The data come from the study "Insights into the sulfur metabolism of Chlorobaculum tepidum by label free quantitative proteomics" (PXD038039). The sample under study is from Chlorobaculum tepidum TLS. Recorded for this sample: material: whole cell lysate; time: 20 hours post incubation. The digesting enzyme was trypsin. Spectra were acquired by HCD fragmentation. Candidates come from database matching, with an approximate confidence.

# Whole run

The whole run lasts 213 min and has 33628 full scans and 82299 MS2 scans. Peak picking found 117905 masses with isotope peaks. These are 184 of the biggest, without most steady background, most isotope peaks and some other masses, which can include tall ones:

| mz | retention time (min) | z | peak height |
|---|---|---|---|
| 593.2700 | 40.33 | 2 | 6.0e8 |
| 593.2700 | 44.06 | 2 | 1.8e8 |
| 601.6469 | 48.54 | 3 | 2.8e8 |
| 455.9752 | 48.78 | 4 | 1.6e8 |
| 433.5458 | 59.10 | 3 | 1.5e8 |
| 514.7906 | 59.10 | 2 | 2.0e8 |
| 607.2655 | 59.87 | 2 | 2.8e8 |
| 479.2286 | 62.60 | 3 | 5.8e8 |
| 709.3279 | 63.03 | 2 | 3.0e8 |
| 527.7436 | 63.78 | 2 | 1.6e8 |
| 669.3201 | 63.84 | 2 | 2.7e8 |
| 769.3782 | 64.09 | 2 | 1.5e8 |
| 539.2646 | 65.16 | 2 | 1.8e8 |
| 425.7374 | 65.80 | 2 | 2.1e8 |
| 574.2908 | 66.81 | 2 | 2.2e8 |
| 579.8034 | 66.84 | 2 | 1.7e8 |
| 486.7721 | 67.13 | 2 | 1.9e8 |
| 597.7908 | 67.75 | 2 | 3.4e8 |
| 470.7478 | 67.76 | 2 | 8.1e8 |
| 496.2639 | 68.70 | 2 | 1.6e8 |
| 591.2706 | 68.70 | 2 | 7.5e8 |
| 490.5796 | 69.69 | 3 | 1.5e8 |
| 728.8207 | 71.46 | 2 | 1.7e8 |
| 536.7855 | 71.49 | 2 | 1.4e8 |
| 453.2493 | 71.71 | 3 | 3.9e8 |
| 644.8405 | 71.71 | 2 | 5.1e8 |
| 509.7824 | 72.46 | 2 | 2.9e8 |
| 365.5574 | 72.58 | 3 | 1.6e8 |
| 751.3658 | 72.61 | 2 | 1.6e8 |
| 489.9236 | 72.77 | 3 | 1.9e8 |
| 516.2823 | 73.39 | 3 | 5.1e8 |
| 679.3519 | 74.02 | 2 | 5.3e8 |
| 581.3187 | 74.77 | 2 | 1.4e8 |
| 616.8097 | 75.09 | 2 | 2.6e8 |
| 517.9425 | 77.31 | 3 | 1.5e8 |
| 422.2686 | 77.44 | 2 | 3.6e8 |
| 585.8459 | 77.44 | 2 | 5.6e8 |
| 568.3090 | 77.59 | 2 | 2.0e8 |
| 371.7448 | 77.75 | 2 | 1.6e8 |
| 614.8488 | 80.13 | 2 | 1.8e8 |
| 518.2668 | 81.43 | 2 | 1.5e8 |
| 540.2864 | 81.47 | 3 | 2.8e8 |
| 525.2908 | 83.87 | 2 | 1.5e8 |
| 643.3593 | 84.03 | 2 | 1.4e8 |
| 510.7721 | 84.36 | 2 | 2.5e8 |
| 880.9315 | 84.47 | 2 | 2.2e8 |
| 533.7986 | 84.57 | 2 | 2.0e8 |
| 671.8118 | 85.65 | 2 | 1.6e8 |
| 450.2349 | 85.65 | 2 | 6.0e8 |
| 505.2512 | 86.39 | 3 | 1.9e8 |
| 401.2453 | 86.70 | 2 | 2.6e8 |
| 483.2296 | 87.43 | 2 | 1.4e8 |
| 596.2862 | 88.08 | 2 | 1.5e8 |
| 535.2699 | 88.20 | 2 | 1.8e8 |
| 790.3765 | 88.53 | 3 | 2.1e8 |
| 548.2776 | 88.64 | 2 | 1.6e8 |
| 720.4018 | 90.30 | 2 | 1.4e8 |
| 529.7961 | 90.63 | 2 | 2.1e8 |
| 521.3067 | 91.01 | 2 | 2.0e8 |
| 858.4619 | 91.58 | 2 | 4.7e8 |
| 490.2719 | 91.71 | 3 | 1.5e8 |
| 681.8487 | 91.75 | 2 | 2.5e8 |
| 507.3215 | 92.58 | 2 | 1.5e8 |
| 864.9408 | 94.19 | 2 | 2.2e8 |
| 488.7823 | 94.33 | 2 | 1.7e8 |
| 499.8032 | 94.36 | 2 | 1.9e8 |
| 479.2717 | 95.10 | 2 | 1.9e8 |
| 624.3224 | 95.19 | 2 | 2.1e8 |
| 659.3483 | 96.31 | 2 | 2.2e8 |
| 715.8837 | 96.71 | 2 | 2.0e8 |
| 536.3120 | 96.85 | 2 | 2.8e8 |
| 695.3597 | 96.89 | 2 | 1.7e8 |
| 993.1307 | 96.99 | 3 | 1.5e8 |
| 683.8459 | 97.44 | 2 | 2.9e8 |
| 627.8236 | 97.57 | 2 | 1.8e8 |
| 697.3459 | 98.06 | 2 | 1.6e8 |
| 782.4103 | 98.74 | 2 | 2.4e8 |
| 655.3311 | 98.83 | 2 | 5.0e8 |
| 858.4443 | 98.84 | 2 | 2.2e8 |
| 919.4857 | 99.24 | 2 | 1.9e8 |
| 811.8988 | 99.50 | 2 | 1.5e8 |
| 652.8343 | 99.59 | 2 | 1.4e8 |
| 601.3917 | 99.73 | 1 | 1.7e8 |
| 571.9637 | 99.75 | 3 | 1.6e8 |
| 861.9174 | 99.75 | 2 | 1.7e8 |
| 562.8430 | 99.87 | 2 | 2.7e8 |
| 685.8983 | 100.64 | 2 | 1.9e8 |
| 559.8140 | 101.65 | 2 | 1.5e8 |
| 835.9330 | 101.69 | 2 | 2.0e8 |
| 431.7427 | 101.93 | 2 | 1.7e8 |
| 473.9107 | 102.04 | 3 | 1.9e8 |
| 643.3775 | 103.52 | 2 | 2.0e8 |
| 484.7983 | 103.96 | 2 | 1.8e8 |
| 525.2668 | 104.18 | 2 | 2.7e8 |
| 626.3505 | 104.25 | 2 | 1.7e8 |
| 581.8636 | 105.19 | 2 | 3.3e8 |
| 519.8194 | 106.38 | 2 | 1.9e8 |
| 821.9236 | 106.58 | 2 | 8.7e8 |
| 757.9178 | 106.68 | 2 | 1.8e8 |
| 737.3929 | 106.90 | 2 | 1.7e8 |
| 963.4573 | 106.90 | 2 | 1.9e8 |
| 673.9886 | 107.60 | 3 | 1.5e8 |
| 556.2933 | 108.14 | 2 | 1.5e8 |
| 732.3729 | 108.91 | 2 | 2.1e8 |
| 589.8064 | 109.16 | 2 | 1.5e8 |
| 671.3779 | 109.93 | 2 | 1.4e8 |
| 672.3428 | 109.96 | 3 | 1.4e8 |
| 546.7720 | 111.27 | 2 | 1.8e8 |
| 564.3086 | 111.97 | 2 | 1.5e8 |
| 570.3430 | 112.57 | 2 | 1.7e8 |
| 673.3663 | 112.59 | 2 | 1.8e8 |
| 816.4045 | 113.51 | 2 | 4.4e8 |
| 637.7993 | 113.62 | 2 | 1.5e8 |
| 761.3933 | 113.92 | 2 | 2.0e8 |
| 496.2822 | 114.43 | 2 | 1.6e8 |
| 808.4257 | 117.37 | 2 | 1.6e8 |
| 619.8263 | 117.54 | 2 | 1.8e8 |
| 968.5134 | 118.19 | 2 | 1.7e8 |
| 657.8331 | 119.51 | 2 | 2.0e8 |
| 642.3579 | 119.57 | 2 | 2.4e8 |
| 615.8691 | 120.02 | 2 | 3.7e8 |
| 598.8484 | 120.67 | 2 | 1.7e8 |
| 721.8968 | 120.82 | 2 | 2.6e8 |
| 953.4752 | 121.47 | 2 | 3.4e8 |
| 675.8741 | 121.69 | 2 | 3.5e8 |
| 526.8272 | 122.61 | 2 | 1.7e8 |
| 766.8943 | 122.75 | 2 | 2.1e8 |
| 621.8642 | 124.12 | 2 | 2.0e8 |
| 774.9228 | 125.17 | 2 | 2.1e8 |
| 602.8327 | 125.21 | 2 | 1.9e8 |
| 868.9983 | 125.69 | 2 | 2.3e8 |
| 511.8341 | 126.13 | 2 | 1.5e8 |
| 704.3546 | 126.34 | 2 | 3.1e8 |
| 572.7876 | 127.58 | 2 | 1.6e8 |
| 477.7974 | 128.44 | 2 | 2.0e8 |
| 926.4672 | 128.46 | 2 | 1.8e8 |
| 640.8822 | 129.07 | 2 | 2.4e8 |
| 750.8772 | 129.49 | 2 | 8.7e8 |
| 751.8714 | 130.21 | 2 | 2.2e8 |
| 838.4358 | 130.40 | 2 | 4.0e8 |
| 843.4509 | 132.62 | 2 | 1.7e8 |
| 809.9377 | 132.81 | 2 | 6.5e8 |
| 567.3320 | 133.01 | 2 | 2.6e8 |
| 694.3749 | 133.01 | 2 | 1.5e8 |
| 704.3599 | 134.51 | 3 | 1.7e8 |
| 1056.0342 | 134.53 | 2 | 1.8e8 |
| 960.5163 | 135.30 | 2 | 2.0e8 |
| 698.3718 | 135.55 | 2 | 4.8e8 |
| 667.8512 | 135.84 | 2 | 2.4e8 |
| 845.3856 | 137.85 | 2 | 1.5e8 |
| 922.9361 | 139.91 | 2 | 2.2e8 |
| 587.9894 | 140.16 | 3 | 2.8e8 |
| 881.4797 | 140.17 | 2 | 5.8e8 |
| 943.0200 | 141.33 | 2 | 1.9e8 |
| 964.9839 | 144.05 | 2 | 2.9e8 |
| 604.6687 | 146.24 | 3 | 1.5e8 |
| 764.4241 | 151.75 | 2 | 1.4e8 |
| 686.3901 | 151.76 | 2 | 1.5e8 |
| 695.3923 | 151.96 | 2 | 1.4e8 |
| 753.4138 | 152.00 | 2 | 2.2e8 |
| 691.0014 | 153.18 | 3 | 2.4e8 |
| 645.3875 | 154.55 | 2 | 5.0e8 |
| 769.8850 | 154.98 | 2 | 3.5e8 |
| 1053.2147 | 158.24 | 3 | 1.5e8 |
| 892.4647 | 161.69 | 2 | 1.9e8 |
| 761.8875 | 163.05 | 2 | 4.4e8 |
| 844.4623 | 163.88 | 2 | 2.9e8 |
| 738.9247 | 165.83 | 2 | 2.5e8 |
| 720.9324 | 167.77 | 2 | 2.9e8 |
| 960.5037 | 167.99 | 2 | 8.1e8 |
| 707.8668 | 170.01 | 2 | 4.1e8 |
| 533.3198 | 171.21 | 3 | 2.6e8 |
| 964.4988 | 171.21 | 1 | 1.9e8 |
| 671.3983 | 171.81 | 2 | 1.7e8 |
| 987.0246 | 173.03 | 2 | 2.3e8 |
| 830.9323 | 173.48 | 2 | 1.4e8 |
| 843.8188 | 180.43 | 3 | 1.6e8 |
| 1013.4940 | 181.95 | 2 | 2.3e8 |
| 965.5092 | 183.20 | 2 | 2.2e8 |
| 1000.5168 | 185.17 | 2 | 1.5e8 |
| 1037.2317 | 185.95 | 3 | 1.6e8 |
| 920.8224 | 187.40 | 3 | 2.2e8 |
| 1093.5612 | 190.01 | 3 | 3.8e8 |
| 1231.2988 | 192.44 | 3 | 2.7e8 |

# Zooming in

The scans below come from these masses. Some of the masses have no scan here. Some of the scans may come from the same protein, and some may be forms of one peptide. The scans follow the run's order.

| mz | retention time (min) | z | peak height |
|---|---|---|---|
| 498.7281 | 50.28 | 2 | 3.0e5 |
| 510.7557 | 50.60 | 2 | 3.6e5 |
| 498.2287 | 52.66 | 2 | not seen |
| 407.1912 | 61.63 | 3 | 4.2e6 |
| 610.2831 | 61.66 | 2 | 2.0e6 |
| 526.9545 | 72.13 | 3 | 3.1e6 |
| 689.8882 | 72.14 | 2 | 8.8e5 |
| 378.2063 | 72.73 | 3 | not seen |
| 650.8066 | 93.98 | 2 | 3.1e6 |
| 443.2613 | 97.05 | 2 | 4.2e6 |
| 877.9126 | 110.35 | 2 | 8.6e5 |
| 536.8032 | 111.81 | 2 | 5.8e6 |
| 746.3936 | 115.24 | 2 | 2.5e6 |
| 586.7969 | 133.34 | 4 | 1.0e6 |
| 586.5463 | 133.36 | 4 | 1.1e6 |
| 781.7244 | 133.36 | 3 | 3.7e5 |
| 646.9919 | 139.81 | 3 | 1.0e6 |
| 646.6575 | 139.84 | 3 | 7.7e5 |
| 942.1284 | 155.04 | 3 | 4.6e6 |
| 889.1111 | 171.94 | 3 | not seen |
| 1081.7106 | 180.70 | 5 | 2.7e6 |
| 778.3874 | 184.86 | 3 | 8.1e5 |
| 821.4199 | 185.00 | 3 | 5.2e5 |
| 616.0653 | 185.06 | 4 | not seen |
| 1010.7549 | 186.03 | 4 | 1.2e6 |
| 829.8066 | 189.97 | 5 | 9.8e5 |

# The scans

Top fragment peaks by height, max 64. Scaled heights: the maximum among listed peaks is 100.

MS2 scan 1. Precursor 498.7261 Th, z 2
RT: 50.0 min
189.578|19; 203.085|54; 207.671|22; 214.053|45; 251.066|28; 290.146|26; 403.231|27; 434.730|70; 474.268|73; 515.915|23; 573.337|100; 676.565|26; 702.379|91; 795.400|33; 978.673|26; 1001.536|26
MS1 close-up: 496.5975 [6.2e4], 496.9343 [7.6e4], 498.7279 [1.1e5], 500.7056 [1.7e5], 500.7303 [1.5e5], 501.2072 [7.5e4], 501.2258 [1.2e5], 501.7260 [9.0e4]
Rank 1: M(ox)M(ox)EVAIDR (confidence 99%)
Protein: DUF3856 domain-containing protein (CT2138, Q8KAL8)
Ion assignments: 290.15 -> y2 | 403.23 -> y3 | 474.27 -> y4 | 573.34 -> y5 | 702.38 -> y6

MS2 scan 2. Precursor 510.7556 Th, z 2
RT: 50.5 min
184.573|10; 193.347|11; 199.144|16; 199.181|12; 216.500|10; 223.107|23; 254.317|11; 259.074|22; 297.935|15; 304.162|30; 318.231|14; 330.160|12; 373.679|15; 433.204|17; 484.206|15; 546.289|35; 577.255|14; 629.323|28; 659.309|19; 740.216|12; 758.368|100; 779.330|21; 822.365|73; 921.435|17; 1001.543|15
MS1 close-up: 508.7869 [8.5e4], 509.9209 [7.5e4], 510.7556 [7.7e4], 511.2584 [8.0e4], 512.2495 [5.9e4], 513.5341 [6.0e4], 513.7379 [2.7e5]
Rank 1: VVEM(ox)IEER (confidence 99%)
Protein: DUF3856 domain-containing protein (CT2138, Q8KAL8)
Ion assignments: 199.14 -> b2 | 304.16 -> y2 | 433.20 -> y3 | 546.29 -> y4 | 629.32 -> y5-CH4SO | 758.37 -> y6-CH4SO | 822.37 -> y6 | 921.44 -> y7

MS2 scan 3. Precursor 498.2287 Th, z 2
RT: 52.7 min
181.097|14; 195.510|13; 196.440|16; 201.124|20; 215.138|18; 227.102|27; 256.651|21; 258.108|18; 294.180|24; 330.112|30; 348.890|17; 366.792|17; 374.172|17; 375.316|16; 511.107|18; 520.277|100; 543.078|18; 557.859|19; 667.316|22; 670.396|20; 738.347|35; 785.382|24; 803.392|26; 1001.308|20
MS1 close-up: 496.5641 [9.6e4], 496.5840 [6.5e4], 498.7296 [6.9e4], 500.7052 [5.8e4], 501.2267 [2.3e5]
Rank 1: GAEAM(ox)PEFK (confidence 99%)
Protein: DUF3856 domain-containing protein (CT2138, Q8KAL8)
Ion assignments: 258.11 -> b3 | 294.18 -> y2 | 374.17 -> internal PEF | 520.28 -> y4 | 667.32 -> y5 | 738.35 -> y6 | 803.39 -> y7-CH4SO

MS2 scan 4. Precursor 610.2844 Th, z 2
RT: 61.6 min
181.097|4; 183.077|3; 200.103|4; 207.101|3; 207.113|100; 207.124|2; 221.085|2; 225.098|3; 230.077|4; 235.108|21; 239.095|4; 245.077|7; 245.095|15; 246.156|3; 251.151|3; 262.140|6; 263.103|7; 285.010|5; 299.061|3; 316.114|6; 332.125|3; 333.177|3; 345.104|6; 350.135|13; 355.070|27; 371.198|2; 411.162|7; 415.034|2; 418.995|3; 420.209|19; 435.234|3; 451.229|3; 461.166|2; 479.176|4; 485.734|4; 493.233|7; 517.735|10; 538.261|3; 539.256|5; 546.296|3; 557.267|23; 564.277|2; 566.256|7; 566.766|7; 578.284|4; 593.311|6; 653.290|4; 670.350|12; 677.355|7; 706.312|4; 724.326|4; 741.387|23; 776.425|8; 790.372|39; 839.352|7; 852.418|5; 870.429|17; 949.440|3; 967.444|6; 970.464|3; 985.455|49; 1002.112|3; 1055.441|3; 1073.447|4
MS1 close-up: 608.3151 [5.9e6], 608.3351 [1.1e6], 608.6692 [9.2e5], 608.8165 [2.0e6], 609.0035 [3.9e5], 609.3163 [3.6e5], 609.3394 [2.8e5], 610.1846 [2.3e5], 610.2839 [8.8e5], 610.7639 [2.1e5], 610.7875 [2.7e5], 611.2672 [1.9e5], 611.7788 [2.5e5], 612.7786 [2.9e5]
Rank 1: SFDEALHSADK (confidence 99%)
Protein: DUF3856 domain-containing protein (CT2138, Q8KAL8)
Ion assignments: 207.11 -> a2 | 225.10 -> internal HS | 235.11 -> b2 | 245.08 -> internal DE | 251.15 -> internal LH | 262.14 -> y2 | 263.10 -> internal FD | 316.11 -> internal DEA | 332.13 -> b3-H2O | 333.18 -> y3 | 350.14 -> b3 | 371.20 -> y7^2 | 411.16 -> internal HSAD | 420.21 -> y4 | 451.23 -> internal EALH | 461.17 -> b4-H2O | 479.18 -> b4 | 493.23 -> y9^2 | 539.26 -> y5-H2O | 557.27 -> y5 | 566.77 -> y10^2 | 670.35 -> y6 | 741.39 -> y7 | 852.42 -> y8-H2O | 870.43 -> y8 | 967.44 -> y9-H2O | 985.46 -> y9 | 1055.44 -> b10-H2O | 1073.45 -> b10

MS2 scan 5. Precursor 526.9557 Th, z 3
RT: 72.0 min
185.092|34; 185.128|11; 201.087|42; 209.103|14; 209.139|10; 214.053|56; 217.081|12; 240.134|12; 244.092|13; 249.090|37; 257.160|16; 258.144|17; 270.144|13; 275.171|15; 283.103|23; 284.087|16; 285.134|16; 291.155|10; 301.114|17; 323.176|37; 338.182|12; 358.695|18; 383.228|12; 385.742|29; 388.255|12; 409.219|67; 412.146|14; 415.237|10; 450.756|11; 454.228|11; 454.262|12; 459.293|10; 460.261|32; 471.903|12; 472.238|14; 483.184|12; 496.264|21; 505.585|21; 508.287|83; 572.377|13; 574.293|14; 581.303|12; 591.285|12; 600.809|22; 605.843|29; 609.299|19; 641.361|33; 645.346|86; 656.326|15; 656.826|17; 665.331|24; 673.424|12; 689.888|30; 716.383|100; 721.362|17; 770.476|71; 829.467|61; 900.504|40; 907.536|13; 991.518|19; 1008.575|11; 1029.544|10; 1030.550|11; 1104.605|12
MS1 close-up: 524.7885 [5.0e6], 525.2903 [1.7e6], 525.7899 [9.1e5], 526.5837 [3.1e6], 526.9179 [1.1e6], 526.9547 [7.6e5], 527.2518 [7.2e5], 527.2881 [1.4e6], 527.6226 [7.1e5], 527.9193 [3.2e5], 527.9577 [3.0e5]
Rank 1: AEPATTTHPTLALQK (confidence 99%)
Protein: ABC transporter, ATP-binding protein (CT0215, Q8KFV5)
Ion assignments: 201.09 -> b2 | 257.16 -> y2-H2O | 258.14 -> y2-NH3 | 270.14 -> a3 | 275.17 -> y2 | 383.23 -> internal PTLA | 385.74 -> y7^2 | 388.26 -> y3 | 459.29 -> y4 | 460.26 -> y13^3 | 472.24 -> internal PATTT | 572.38 -> y5 | 605.84 -> y11^2 | 609.30 -> internal PATTTH | 641.36 -> y12^2 | 673.42 -> y6 | 689.89 -> y13^2 | 770.48 -> y7 | 907.54 -> y8 | 1008.58 -> y9
Further peaks fit a co-eluting peptide: TM(ox)EGNEALAHVAYR, charge 3, m/z 526.58; its peaks: 249.09 -> b2 | 338.18 -> y2 | 409.22 -> y3 | 508.29 -> y4 | 645.35 -> y5 | 716.38 -> y6 | 829.47 -> y7 | 900.50 -> y8 | 1029.54 -> y9

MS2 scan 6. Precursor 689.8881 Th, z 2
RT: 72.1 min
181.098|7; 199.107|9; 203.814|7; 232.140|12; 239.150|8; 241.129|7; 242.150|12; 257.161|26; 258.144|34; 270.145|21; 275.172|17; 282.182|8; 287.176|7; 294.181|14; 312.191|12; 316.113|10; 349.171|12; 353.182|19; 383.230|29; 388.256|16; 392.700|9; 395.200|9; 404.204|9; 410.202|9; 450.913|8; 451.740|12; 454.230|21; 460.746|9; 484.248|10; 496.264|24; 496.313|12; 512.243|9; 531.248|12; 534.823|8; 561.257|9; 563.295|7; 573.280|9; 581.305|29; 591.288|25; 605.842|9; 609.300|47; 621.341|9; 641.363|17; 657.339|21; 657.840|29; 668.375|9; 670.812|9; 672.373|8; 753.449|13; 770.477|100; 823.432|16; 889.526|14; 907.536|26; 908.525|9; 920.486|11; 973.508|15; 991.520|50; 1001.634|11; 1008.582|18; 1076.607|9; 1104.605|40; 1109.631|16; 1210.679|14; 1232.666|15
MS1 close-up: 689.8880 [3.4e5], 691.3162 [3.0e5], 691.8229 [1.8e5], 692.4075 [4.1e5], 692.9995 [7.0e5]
Against scan 5, the neutral mass is about 200.08 Da lighter. The two peak together, so the shorter may have broken off the longer in the ion source. The peaks in common include that scan's y2, y3, y7, y8, y9, y11^2 and y12^2.
Rank 1: PATTTHPTLALQK (confidence 99%)
Protein: ABC transporter, ATP-binding protein (CT0215, Q8KFV5)
Ion assignments: 181.10 -> internal PT-H2O | 199.11 -> internal PT | 242.15 -> a3 | 257.16 -> y2-H2O | 258.14 -> y2-NH3 | 270.15 -> b3 | 275.17 -> y2 | 294.18 -> internal PTL-H2O | 312.19 -> internal PTL | 353.18 -> b4-H2O | 383.23 -> internal PTLA | 388.26 -> y3 | 395.20 -> b8-H2O^2 | 404.20 -> b8^2 | 451.74 -> b9-H2O^2 | 454.23 -> b5-H2O | 460.75 -> b9^2 | 496.26 -> b10^2 | 496.31 -> internal PTLAL | 581.31 -> a6 | 591.29 -> b6-H2O | 605.84 -> y11^2 | 609.30 -> b6 | 641.36 -> y12^2 | 753.45 -> y7-NH3 | 770.48 -> y7 | 889.53 -> y8-H2O | 907.54 -> y8 | 920.49 -> b9 | 973.51 -> b10-H2O | 991.52 -> b10 | 1008.58 -> y9 | 1076.61 -> a11 | 1104.61 -> b11 | 1109.63 -> y10 | 1210.68 -> y11 | 1232.67 -> b12

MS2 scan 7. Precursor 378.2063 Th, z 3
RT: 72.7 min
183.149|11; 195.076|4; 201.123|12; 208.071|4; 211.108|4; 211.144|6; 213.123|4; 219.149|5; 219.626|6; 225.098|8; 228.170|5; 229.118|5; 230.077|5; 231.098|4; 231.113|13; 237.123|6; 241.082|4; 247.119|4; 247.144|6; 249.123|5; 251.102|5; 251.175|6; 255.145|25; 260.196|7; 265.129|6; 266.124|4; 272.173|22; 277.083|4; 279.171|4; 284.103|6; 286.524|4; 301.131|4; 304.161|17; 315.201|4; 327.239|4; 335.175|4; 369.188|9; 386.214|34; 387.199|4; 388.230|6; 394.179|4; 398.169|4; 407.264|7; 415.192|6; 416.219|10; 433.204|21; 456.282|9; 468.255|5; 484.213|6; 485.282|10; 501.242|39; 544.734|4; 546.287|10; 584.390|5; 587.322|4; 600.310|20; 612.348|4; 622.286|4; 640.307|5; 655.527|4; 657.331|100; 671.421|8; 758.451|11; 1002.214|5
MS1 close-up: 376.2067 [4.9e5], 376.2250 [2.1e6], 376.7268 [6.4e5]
Against scan 2, this peptide measures about 112.10 Da heavier. Recurring here: that scan's y2, y3 and y4.
Rank 1: KVVEMIEER (confidence 90%)
Protein: DUF3856 domain-containing protein (CT2138, Q8KAL8)
Ion assignments: 211.14 -> b2-NH3 | 228.17 -> b2 | 304.16 -> y2 | 327.24 -> b3 | 415.19 -> y3-H2O | 433.20 -> y3 | 456.28 -> b4 | 546.29 -> y4 | 587.32 -> b5

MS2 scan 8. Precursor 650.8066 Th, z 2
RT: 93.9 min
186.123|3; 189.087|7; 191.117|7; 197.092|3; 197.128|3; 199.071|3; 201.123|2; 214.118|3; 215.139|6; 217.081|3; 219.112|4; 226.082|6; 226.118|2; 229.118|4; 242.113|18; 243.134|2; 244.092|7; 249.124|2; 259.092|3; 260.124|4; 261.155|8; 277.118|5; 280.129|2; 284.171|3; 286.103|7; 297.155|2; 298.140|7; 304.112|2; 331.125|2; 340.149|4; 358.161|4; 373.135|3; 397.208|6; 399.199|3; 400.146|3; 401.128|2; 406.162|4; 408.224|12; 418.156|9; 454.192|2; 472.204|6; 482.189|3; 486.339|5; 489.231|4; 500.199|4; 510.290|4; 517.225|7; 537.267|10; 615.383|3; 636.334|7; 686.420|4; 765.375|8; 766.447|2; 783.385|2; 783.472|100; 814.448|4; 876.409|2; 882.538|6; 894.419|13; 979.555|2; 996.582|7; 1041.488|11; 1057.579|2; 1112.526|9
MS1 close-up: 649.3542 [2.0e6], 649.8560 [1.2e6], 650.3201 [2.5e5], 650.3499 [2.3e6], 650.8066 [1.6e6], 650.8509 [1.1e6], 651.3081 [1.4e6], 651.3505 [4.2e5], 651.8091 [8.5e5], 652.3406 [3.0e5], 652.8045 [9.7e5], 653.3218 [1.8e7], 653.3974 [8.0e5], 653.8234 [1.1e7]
Rank 1: STAFEEVEFNK (confidence 99%)
Protein: ABC transporter, ATP-binding protein (CT0215, Q8KFV5)
Ion assignments: 189.09 -> b2 | 242.11 -> b3-H2O | 260.12 -> b3 | 261.16 -> y2 | 340.15 -> internal EEV-H2O | 358.16 -> internal EEV | 406.16 -> internal FEE | 408.22 -> y3 | 537.27 -> y4 | 636.33 -> y5 | 765.38 -> y6 | 876.41 -> y7-H2O | 894.42 -> y7 | 1041.49 -> y8 | 1112.53 -> y9
Further peaks fit a co-eluting peptide: SSENVPAEVLVR, charge 2, m/z 650.35; its peaks: 304.11 -> b3 | 418.16 -> b4 | 486.34 -> y4 | 517.23 -> b5 | 615.38 -> y5 | 686.42 -> y6 | 783.47 -> y7 | 882.54 -> y8 | 996.58 -> y9

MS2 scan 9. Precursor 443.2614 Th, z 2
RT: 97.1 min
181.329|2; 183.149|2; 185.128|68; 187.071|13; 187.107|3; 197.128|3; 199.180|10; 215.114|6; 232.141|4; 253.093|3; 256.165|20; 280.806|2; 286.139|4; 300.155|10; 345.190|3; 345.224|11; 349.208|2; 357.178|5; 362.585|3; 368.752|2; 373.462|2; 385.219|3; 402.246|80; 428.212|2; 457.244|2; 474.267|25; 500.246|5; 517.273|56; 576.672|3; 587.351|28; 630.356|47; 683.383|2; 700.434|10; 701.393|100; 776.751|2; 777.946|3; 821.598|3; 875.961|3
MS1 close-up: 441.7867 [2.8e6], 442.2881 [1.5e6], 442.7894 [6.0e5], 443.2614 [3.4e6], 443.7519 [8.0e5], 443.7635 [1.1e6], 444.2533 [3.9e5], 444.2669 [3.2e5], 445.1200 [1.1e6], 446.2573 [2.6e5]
Rank 1: ALALDGLGR (confidence 99%)
Protein: DUF3856 domain-containing protein (CT2138, Q8KAL8)
Ion assignments: 185.13 -> b2 | 215.11 -> y2-NH3 | 232.14 -> y2 | 256.17 -> b3 | 286.14 -> internal LDG | 345.22 -> y3 | 357.18 -> internal ALDG | 385.22 -> y4-NH3 | 402.25 -> y4 | 500.25 -> y5-NH3 | 517.27 -> y5 | 630.36 -> y6 | 683.38 -> y7-H2O | 701.39 -> y7
Further peaks fit a co-eluting peptide: DALIEGLR, charge 2, m/z 443.75; its peaks: 187.07 -> b2 | 300.16 -> b3 | 474.27 -> y4 | 587.35 -> y5 | 700.43 -> y6

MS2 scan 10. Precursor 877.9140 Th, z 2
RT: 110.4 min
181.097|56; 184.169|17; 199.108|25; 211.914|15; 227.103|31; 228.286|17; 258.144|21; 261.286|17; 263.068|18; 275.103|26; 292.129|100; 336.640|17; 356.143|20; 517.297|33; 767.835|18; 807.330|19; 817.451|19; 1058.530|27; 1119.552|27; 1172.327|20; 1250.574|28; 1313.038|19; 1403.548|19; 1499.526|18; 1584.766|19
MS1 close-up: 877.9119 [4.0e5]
Rank 1: YQVNMGNMNSVLQEK (confidence 90%)
Protein: ABC transporter, ATP-binding protein (CT0215, Q8KFV5)
Ion assignments: 258.14 -> y2-H2O | 275.10 -> b2-NH3 | 292.13 -> b2 | 517.30 -> y4 | 807.33 -> b7 | 817.45 -> y7 | 1119.55 -> y10 | 1250.57 -> y11

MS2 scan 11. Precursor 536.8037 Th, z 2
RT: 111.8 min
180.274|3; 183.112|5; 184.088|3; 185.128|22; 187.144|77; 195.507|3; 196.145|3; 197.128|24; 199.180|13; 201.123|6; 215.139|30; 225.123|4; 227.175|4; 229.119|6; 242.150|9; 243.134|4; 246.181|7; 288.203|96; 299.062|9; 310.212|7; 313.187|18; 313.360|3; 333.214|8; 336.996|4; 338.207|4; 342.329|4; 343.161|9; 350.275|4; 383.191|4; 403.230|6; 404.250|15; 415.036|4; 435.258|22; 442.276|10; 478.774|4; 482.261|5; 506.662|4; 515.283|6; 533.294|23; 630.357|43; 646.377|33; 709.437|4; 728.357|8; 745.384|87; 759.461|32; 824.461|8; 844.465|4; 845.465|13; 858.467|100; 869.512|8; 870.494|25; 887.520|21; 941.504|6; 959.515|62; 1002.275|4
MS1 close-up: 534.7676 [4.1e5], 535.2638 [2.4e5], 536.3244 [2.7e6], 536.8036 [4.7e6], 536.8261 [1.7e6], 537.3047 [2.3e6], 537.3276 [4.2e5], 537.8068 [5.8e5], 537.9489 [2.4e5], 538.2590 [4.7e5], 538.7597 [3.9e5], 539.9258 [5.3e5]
Rank 1: ITIDNIDIR (confidence 99%)
Protein: ABC transporter, ATP-binding protein (CT0215, Q8KFV5)
Ion assignments: 187.14 -> a2 | 197.13 -> b2-H2O | 201.12 -> internal ID-CO | 215.14 -> b2 | 229.12 -> internal ID | 288.20 -> y2 | 310.21 -> b3-H2O | 343.16 -> internal IDN | 403.23 -> y3 | 630.36 -> y5 | 728.36 -> y6-NH3 | 745.38 -> y6 | 858.47 -> y7 | 941.50 -> y8-H2O | 959.52 -> y8
Further peaks fit a co-eluting peptide: ALQLLEASVK, charge 2, m/z 536.32; its peaks: 185.13 -> b2 | 246.18 -> y2 | 313.19 -> b3 | 333.21 -> y3 | 404.25 -> y4 | 533.29 -> y5 | 646.38 -> y6 | 759.46 -> y7 | 887.52 -> y8

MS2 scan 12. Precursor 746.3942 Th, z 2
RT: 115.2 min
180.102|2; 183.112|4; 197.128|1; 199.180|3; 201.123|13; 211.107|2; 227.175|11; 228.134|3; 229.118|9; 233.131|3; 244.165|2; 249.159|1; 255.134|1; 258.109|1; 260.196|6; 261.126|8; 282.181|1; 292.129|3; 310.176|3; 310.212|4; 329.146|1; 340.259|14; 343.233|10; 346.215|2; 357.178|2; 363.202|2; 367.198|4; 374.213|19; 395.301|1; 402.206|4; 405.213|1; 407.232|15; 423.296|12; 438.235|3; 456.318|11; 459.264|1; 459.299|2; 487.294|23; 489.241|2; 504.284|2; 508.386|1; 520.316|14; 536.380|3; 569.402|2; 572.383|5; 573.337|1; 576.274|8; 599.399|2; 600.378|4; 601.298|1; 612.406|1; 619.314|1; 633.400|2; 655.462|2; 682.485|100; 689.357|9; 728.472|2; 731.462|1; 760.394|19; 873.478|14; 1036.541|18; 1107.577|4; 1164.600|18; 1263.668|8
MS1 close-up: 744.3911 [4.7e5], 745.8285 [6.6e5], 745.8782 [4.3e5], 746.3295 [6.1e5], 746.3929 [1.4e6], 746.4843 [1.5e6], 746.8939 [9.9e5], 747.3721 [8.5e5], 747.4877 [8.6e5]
Rank 1: EVVGAYLALSDAQR (confidence 99%)
Protein: DUF3856 domain-containing protein (CT2138, Q8KAL8)
Ion assignments: 201.12 -> a2 | 211.11 -> b2-H2O | 228.13 -> internal VGA | 229.12 -> b2 | 292.13 -> internal GAY | 310.18 -> b3-H2O | 367.20 -> b4-H2O | 374.21 -> y3 | 405.21 -> internal GAYL | 438.24 -> b5-H2O | 489.24 -> y4 | 576.27 -> y5 | 601.30 -> b6-H2O | 619.31 -> b6 | 689.36 -> y6 | 760.39 -> y7 | 873.48 -> y8 | 1036.54 -> y9 | 1107.58 -> y10 | 1164.60 -> y11 | 1263.67 -> y12

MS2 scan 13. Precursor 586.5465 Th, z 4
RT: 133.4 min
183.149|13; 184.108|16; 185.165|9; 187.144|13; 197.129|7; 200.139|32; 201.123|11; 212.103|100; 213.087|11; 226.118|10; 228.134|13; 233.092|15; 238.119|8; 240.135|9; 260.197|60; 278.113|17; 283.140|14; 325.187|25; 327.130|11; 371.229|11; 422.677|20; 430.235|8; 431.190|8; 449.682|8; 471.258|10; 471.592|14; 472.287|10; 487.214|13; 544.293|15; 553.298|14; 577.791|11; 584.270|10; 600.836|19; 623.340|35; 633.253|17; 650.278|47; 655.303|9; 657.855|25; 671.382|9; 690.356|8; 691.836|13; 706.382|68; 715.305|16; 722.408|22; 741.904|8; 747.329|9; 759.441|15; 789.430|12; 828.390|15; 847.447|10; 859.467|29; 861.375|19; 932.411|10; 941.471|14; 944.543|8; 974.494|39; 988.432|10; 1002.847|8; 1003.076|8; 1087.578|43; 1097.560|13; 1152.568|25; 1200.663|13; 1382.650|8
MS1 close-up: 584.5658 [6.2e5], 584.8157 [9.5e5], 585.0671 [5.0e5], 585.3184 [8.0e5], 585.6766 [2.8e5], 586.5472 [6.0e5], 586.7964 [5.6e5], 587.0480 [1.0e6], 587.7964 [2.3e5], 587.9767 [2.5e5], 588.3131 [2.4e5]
Rank 1: YNKEDPNAPNILDHVSFEIK (confidence 99%)
Protein: ABC transporter, ATP-binding protein (CT0215, Q8KFV5)
Ion assignments: 184.11 -> internal PN-CO | 200.14 -> internal NI-CO | 212.10 -> internal PN | 213.09 -> internal DP | 228.13 -> internal NI | 260.20 -> y2 | 278.11 -> b2 | 283.14 -> internal PNA | 325.19 -> internal PNI | 327.13 -> internal DPN | 371.23 -> y3-H2O | 422.68 -> b7-NH3^2 | 430.24 -> y7^2 | 431.19 -> b7^2 | 471.26 -> y12^3 | 471.59 -> y12^3 M+1 | 487.21 -> internal NKED | 544.29 -> y9^2 | 553.30 -> internal PNILD | 600.84 -> y10^2 | 623.34 -> y5 | 633.25 -> b5-NH3 | 650.28 -> b5 | 657.86 -> y11^2 | 690.36 -> internal PNILDH | 706.38 -> y12^2 | 722.41 -> y6 | 741.90 -> y13^2 | 747.33 -> b6 | 847.45 -> y15^2 | 859.47 -> y7 | 861.38 -> b7 | 932.41 -> b8 | 974.49 -> y8 | 1087.58 -> y9 | 1200.66 -> y10

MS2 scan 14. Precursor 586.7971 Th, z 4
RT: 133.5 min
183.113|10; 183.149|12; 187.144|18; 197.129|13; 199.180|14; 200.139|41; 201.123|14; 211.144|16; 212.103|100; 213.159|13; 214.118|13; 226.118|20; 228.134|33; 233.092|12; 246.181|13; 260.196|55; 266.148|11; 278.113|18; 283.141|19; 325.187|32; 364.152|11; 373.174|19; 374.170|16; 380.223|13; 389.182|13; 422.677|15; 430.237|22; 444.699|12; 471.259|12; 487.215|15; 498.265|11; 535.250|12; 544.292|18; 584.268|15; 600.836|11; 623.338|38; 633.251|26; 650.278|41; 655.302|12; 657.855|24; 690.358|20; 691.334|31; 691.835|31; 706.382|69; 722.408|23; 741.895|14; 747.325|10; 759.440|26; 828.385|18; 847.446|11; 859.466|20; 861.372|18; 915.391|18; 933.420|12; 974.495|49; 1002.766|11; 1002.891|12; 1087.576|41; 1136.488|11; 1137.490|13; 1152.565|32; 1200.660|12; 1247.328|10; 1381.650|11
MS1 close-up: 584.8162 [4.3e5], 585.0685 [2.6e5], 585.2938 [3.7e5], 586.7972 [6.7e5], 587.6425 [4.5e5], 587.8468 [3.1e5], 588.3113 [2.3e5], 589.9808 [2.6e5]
Rank 1: YNKEDPNAPNILDHVSFEIK picked at isotope +1 (confidence 99%)
Protein: ABC transporter, ATP-binding protein (CT0215, Q8KFV5)
Ion assignments: 200.14 -> internal NI-CO | 212.10 -> internal PN | 228.13 -> internal NI | 260.20 -> y2 | 278.11 -> b2 | 283.14 -> internal PNA | 325.19 -> internal PNI | 364.15 -> internal SFE | 373.17 -> internal KED | 374.17 -> b6^2 | 389.18 -> b3-NH3 | 422.68 -> b7-NH3^2 | 430.24 -> y7^2 | 471.26 -> y12^3 | 487.22 -> internal NKED | 535.25 -> b4 | 544.29 -> y9^2 | 600.84 -> y10^2 | 623.34 -> y5 | 633.25 -> b5-NH3 | 650.28 -> b5 | 657.86 -> y11^2 | 690.36 -> internal PNILDH | 706.38 -> y12^2 | 722.41 -> y6 | 741.90 -> y13^2 | 747.33 -> b6 | 847.45 -> y15^2 | 859.47 -> y7 | 861.37 -> b7 | 915.39 -> b8-NH3 | 974.50 -> y8 | 1087.58 -> y9 | 1200.66 -> y10

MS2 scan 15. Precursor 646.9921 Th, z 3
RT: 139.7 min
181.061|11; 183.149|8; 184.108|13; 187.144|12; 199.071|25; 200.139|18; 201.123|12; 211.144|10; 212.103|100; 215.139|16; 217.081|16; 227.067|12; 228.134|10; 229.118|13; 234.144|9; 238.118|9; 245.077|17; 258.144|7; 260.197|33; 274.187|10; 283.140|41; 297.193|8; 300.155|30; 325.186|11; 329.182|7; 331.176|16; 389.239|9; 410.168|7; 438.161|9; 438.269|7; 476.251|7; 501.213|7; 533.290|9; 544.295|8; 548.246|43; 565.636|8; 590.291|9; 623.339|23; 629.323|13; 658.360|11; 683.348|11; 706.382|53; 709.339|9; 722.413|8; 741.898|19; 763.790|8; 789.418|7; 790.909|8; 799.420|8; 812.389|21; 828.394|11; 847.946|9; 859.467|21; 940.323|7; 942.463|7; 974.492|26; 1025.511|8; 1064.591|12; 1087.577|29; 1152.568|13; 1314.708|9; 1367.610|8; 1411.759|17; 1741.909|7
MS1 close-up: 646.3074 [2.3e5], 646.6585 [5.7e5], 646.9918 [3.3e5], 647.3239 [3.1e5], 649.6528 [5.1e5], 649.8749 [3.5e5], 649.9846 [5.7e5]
Rank 1: EDPNAPNILDHVSFEIK picked at isotope +1 (confidence 95%)
Protein: ABC transporter, ATP-binding protein (CT0215, Q8KFV5)
Ion assignments: 217.08 -> a2 | 227.07 -> b2-H2O | 245.08 -> b2 | 260.20 -> y2 | 283.14 -> internal PNA | 325.19 -> internal PNI | 389.24 -> y3 | 438.16 -> b4-H2O | 438.27 -> internal PNIL | 544.30 -> y9^2 | 623.34 -> y5 | 706.38 -> y12^2 | 722.41 -> y6 | 741.90 -> y13^2 | 859.47 -> y7 | 974.49 -> y8 | 1087.58 -> y9 | 1314.71 -> y11 | 1411.76 -> y12

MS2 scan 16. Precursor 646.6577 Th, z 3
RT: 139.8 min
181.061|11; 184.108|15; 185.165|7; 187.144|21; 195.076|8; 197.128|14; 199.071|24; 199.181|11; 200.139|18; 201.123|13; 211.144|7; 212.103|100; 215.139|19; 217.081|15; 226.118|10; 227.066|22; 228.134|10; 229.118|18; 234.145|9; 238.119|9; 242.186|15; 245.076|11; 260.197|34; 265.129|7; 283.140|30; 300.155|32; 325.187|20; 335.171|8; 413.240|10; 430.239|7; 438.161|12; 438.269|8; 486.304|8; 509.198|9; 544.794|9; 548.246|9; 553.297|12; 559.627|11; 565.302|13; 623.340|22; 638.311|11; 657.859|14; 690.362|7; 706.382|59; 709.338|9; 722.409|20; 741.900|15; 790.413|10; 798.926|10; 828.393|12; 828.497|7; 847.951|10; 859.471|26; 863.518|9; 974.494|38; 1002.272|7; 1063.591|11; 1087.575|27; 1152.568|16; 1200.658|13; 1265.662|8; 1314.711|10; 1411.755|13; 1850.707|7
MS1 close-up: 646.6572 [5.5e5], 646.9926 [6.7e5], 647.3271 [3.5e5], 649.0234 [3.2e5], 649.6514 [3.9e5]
Against scan 13, the neutral mass is about 405.21 Da lighter. Recurring here: scan 13's y7, y7^2, y8, y9, y10, y11^2, y12^2 and y13^2. Shifted by that mass: that scan's b5 to 245.08 (b2 here).
Rank 1: EDPNAPNILDHVSFEIK (confidence 99%)
Protein: ABC transporter, ATP-binding protein (CT0215, Q8KFV5)
Ion assignments: 217.08 -> a2 | 227.07 -> b2-H2O | 242.19 -> y2-H2O | 245.08 -> b2 | 260.20 -> y2 | 283.14 -> internal PNA | 325.19 -> internal PNI | 430.24 -> y7^2 | 438.16 -> b4-H2O | 438.27 -> internal PNIL | 509.20 -> b5-H2O | 553.30 -> internal PNILD | 565.30 -> y15^3 | 623.34 -> y5 | 657.86 -> y11^2 | 706.38 -> y12^2 | 722.41 -> y6 | 741.90 -> y13^2 | 790.41 -> y14-NH3^2 | 798.93 -> y14^2 | 859.47 -> y7 | 974.49 -> y8 | 1087.58 -> y9 | 1200.66 -> y10 | 1314.71 -> y11 | 1411.76 -> y12

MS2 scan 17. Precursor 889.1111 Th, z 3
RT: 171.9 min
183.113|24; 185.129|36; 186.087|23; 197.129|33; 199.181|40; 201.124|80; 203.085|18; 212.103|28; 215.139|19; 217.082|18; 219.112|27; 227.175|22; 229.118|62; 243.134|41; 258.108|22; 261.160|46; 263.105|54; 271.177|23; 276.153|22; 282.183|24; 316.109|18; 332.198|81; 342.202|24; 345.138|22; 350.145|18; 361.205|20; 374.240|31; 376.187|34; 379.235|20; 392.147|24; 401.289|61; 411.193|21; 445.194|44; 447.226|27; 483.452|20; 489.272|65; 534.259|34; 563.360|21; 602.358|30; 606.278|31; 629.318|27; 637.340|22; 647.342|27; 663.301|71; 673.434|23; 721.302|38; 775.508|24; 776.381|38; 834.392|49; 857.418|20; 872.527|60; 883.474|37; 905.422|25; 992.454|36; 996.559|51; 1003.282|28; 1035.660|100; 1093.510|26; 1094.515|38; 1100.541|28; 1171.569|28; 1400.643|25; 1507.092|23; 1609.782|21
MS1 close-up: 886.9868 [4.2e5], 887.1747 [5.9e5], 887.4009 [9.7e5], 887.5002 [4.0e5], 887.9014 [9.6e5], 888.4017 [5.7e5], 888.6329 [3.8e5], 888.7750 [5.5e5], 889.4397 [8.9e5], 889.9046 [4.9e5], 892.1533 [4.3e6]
Rank 1: AMVKNPELLIFDEATSALDNESEK picked at isotope +1 (confidence 90%)
Protein: ABC transporter, ATP-binding protein (CT0215, Q8KFV5)
Ion assignments: 203.09 -> b2 | 276.15 -> y2 | 606.28 -> y5 | 721.30 -> y6 | 834.39 -> y7 | 883.47 -> b8 | 905.42 -> y8 | 992.45 -> y9 | 996.56 -> b9 | 1093.51 -> y10 | 1094.52 -> y10 M+1

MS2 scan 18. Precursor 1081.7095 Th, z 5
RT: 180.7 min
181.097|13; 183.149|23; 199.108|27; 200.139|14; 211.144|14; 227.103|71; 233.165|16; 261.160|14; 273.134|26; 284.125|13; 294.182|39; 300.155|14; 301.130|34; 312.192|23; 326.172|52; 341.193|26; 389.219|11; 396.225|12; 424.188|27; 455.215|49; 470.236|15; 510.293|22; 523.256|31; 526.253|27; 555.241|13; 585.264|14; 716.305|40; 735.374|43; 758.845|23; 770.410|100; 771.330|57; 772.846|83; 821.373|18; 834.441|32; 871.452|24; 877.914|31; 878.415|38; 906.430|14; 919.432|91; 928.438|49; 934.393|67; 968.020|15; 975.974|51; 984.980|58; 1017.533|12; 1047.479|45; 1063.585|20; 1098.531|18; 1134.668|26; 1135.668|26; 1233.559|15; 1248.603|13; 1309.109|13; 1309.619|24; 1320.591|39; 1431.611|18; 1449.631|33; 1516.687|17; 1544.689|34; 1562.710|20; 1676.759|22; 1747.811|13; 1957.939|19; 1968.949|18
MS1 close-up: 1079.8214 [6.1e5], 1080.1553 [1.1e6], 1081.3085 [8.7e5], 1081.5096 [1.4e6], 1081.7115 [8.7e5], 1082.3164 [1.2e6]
Rank 1: no confident match

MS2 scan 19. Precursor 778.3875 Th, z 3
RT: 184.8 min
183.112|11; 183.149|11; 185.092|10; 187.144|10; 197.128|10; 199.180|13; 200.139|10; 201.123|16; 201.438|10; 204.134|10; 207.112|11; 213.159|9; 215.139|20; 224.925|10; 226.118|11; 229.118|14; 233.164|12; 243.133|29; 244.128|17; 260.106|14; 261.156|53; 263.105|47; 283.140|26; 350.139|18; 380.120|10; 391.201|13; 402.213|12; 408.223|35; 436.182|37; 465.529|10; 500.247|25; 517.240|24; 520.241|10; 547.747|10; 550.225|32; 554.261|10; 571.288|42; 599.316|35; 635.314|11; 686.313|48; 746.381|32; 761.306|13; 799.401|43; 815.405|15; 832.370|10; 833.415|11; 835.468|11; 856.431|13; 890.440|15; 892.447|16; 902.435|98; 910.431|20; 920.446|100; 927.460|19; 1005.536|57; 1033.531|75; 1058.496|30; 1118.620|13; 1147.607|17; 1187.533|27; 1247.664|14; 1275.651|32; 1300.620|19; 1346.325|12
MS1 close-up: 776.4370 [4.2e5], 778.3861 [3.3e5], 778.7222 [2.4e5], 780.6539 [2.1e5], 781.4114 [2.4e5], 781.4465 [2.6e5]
Rank 1: LRDDVFSSIIEMQLDYFNK (confidence 99%)
Protein: ABC transporter, ATP-binding protein (CT0215, Q8KFV5)
Ion assignments: 183.11 -> internal SI-H2O | 201.12 -> internal SI | 215.14 -> internal IE-CO | 229.12 -> internal LD | 243.13 -> internal IE | 244.13 -> y2-NH3 | 260.11 -> internal MQ | 261.16 -> y2 | 391.20 -> y3-NH3 | 408.22 -> y3 | 500.25 -> b4 | 520.24 -> internal QLDY | 554.26 -> y4-NH3 | 571.29 -> y4 | 599.32 -> b5 | 686.31 -> y5 | 746.38 -> b6 | 799.40 -> y6 | 815.41 -> b7-H2O | 833.42 -> b7 | 892.45 -> a8 | 902.44 -> b8-H2O | 910.43 -> y7-NH3 | 920.45 -> b8 | 927.46 -> y7 | 1005.54 -> a9 | 1033.53 -> b9 | 1058.50 -> y8 | 1187.53 -> y9 | 1247.66 -> a11 | 1275.65 -> b11 | 1300.62 -> y10

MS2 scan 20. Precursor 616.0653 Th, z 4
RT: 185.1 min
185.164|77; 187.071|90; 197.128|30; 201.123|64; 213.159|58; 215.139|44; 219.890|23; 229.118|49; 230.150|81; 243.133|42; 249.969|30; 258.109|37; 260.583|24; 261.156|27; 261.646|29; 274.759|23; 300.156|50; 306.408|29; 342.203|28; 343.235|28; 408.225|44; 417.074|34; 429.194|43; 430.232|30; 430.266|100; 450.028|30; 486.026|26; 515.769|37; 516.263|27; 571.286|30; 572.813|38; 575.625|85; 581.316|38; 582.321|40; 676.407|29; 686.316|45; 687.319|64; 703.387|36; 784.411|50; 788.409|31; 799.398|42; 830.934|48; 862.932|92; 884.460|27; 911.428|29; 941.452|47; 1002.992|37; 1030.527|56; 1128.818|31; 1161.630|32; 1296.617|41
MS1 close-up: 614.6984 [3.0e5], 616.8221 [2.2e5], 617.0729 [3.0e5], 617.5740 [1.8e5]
Relative to scan 19, this peptide measures about 128.09 Da heavier. Shared peaks include scan 19's y2, y3, y4, y5 and y6. Moved by the same mass: that scan's b9 to 1161.63 (b10 here).
Rank 1: KLRDDVFSSIIEMQLDYFNK (confidence 90%)
Protein: ABC transporter, ATP-binding protein (CT0215, Q8KFV5)
Ion assignments: 261.16 -> y2 | 408.23 -> y3 | 515.77 -> b9-H2O^2 | 516.26 -> b9-NH3^2 | 571.29 -> y4 | 581.32 -> b10^2 | 686.32 -> y5 | 799.40 -> y6 | 1030.53 -> b9-H2O | 1161.63 -> b10

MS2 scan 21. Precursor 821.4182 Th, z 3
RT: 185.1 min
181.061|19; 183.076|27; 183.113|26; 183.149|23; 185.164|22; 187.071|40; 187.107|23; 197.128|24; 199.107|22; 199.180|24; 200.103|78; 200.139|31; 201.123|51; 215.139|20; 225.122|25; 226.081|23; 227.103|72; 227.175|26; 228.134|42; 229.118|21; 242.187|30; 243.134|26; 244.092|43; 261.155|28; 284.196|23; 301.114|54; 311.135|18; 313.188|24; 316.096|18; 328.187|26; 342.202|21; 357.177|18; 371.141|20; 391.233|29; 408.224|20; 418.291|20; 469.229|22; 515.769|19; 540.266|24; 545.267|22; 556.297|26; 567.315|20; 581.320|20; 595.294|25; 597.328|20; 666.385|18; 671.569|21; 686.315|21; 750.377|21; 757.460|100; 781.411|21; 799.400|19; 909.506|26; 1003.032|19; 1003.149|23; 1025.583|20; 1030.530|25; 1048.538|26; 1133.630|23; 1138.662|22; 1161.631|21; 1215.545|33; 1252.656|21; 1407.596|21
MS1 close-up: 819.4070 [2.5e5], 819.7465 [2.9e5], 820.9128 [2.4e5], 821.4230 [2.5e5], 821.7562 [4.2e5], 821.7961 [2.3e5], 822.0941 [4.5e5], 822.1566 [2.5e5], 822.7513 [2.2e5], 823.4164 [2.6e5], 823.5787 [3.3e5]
Rank 1: KLRDDVFSSIIEMQLDYFNK picked at isotope +1 (confidence 60%)
Protein: ABC transporter, ATP-binding protein (CT0215, Q8KFV5), if the peptide is right
Ion assignments: 242.19 -> b2 | 261.16 -> y2 | 408.22 -> y3 | 515.77 -> b9-H2O^2 | 581.32 -> b10^2 | 686.32 -> y5 | 799.40 -> y6 | 1030.53 -> b9-H2O | 1048.54 -> b9 | 1133.63 -> a10 | 1161.63 -> b10

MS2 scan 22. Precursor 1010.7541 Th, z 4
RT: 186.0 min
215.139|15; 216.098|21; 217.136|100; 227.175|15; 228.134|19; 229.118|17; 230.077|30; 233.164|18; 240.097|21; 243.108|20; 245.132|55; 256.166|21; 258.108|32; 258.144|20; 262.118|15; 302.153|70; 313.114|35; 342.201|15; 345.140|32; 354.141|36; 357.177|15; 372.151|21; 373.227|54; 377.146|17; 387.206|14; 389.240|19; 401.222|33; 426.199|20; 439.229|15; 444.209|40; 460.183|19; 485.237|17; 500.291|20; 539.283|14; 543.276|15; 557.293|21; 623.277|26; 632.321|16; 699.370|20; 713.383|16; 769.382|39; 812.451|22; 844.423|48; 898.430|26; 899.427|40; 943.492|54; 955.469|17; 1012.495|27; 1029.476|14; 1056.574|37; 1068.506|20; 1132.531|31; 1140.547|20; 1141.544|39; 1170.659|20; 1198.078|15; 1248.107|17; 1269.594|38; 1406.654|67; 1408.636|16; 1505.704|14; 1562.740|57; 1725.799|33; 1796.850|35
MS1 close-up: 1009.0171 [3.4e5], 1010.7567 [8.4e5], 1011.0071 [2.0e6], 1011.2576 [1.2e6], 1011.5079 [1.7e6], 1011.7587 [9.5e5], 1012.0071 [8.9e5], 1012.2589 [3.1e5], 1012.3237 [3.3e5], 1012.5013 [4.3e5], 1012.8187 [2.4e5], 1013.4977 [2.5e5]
Rank 1: MIGVVSQEVILFNDTIEQNIAYGVHEEIEHDQIEK (confidence 99%)
Protein: ABC transporter, ATP-binding protein (CT0215, Q8KFV5)
Ion assignments: 215.14 -> internal TI | 216.10 -> internal SQ | 217.14 -> a2 | 227.18 -> internal IL | 228.13 -> internal NI | 229.12 -> internal EV | 230.08 -> internal ND | 240.10 -> internal QE-H2O | 243.11 -> internal QN | 245.13 -> b2 | 256.17 -> internal GVV | 258.11 -> internal QE | 258.14 -> y2-H2O | 262.12 -> internal FN | 302.15 -> b3 | 342.20 -> internal EVI | 345.14 -> internal SQE | 354.14 -> internal EQN-H2O | 357.18 -> internal QEV | 372.15 -> internal EQN | 373.23 -> a4 | 377.15 -> internal FND | 389.24 -> y3 | 401.22 -> b4 | 444.21 -> internal VSQE | 485.24 -> internal IEQN | 500.29 -> b5 | 632.32 -> y5 | 769.38 -> y6 | 844.42 -> b8 | 898.43 -> y7 | 943.49 -> b9 | 955.47 -> y16^2 | 1012.50 -> y17^2 | 1056.57 -> b10 | 1132.53 -> y19-NH3^2 | 1140.55 -> y9 | 1248.11 -> y21^2 | 1269.59 -> y10 | 1406.65 -> y11 | 1505.70 -> y12 | 1562.74 -> y13 | 1725.80 -> y14 | 1796.85 -> y15

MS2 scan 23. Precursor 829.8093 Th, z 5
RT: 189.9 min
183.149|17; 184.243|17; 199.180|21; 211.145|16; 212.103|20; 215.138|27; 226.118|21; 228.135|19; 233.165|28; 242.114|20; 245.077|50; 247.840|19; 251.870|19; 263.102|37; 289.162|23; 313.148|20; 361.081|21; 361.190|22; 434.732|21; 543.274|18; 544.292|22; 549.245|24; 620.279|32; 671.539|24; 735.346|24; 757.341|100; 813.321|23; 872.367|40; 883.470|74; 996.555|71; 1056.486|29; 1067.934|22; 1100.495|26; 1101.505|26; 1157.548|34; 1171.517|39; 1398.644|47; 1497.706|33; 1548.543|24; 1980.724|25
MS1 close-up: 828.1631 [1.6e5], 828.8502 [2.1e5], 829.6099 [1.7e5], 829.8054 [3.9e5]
Rank 1: AMVKNPELLIFDEATSALDNESEKVVQDAIDHAMENR picked at isotope +2 (confidence 90%)
Protein: ABC transporter, ATP-binding protein (CT0215, Q8KFV5)
Ion assignments: 212.10 -> internal NP | 228.14 -> internal VQ | 245.08 -> internal DE | 263.10 -> internal FD | 289.16 -> y2 | 544.29 -> b5 | 549.25 -> y4 | 620.28 -> y5 | 757.34 -> y6 | 872.37 -> y7 | 883.47 -> b8 | 996.56 -> b9 | 1056.49 -> y9 | 1100.50 -> y19^2 | 1171.52 -> y10 | 1398.64 -> y12 | 1497.71 -> y13

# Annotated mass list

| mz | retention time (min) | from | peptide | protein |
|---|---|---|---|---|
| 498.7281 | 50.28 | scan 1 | M(ox)M(ox)EVAIDR | DUF3856 domain-containing protein (Q8KAL8) |
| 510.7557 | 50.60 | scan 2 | VVEM(ox)IEER | DUF3856 domain-containing protein (Q8KAL8) |
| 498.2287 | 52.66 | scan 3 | GAEAM(ox)PEFK | DUF3856 domain-containing protein (Q8KAL8) |
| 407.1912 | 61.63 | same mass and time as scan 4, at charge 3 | SFDEALHSADK | DUF3856 domain-containing protein (Q8KAL8) |
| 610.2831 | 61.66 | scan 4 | SFDEALHSADK | DUF3856 domain-containing protein (Q8KAL8) |
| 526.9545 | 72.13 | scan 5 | AEPATTTHPTLALQK | ABC transporter, ATP-binding protein (Q8KFV5) |
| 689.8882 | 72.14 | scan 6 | PATTTHPTLALQK | ABC transporter, ATP-binding protein (Q8KFV5) |
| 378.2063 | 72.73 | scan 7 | KVVEMIEER | DUF3856 domain-containing protein (Q8KAL8) |
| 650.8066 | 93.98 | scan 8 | STAFEEVEFNK | ABC transporter, ATP-binding protein (Q8KFV5) |
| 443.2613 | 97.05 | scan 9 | ALALDGLGR | DUF3856 domain-containing protein (Q8KAL8) |
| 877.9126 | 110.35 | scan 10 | YQVNMGNMNSVLQEK | ABC transporter, ATP-binding protein (Q8KFV5) |
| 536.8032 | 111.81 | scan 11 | ITIDNIDIR | ABC transporter, ATP-binding protein (Q8KFV5) |
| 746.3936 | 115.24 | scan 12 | EVVGAYLALSDAQR | DUF3856 domain-containing protein (Q8KAL8) |
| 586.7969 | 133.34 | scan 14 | YNKEDPNAPNILDHVSFEIK picked at isotope +1 | ABC transporter, ATP-binding protein (Q8KFV5) |
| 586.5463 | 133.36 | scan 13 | YNKEDPNAPNILDHVSFEIK | ABC transporter, ATP-binding protein (Q8KFV5) |
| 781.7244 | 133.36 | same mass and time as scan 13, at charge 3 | YNKEDPNAPNILDHVSFEIK | ABC transporter, ATP-binding protein (Q8KFV5) |
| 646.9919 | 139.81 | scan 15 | EDPNAPNILDHVSFEIK picked at isotope +1 | ABC transporter, ATP-binding protein (Q8KFV5) |
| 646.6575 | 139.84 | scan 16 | EDPNAPNILDHVSFEIK | ABC transporter, ATP-binding protein (Q8KFV5) |
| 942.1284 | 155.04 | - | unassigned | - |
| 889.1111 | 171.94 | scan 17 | AMVKNPELLIFDEATSALDNESEK picked at isotope +1 | ABC transporter, ATP-binding protein (Q8KFV5) |
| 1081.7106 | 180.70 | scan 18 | unassigned | - |
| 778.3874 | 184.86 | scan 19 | LRDDVFSSIIEMQLDYFNK | ABC transporter, ATP-binding protein (Q8KFV5) |
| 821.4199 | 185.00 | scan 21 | KLRDDVFSSIIEMQLDYFNK picked at isotope +1 (uncertain) | ABC transporter, ATP-binding protein (Q8KFV5), if the peptide is right |
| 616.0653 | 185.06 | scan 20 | KLRDDVFSSIIEMQLDYFNK | ABC transporter, ATP-binding protein (Q8KFV5) |
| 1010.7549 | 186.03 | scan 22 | MIGVVSQEVILFNDTIEQNIAYGVHEEIEHDQIEK | ABC transporter, ATP-binding protein (Q8KFV5) |
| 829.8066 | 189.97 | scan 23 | AMVKNPELLIFDEATSALDNESEKVVQDAIDHAMENR picked at isotope +2 | ABC transporter, ATP-binding protein (Q8KFV5) |

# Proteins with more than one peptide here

- Scans 1, 2, 3, 4, 7, 9 and 12: 7 peptides of DUF3856 domain-containing protein (CT2138, Q8KAL8). These scans cover residues 6-19, 71-81, 108-134 and 144-151 of its 174 residues.
- Scans 5, 6, 8, 10, 11, 13, 14, 15, 16, 17, 19, 20, 22 and 23: 12 peptides of ABC transporter, ATP-binding protein (CT0215, Q8KFV5). These scans cover residues 23-37, 125-144, 222-236, 245-255, 377-396, 429-437, 447-481 and 523-559 of its 620 residues. Scan 21 may belong here too.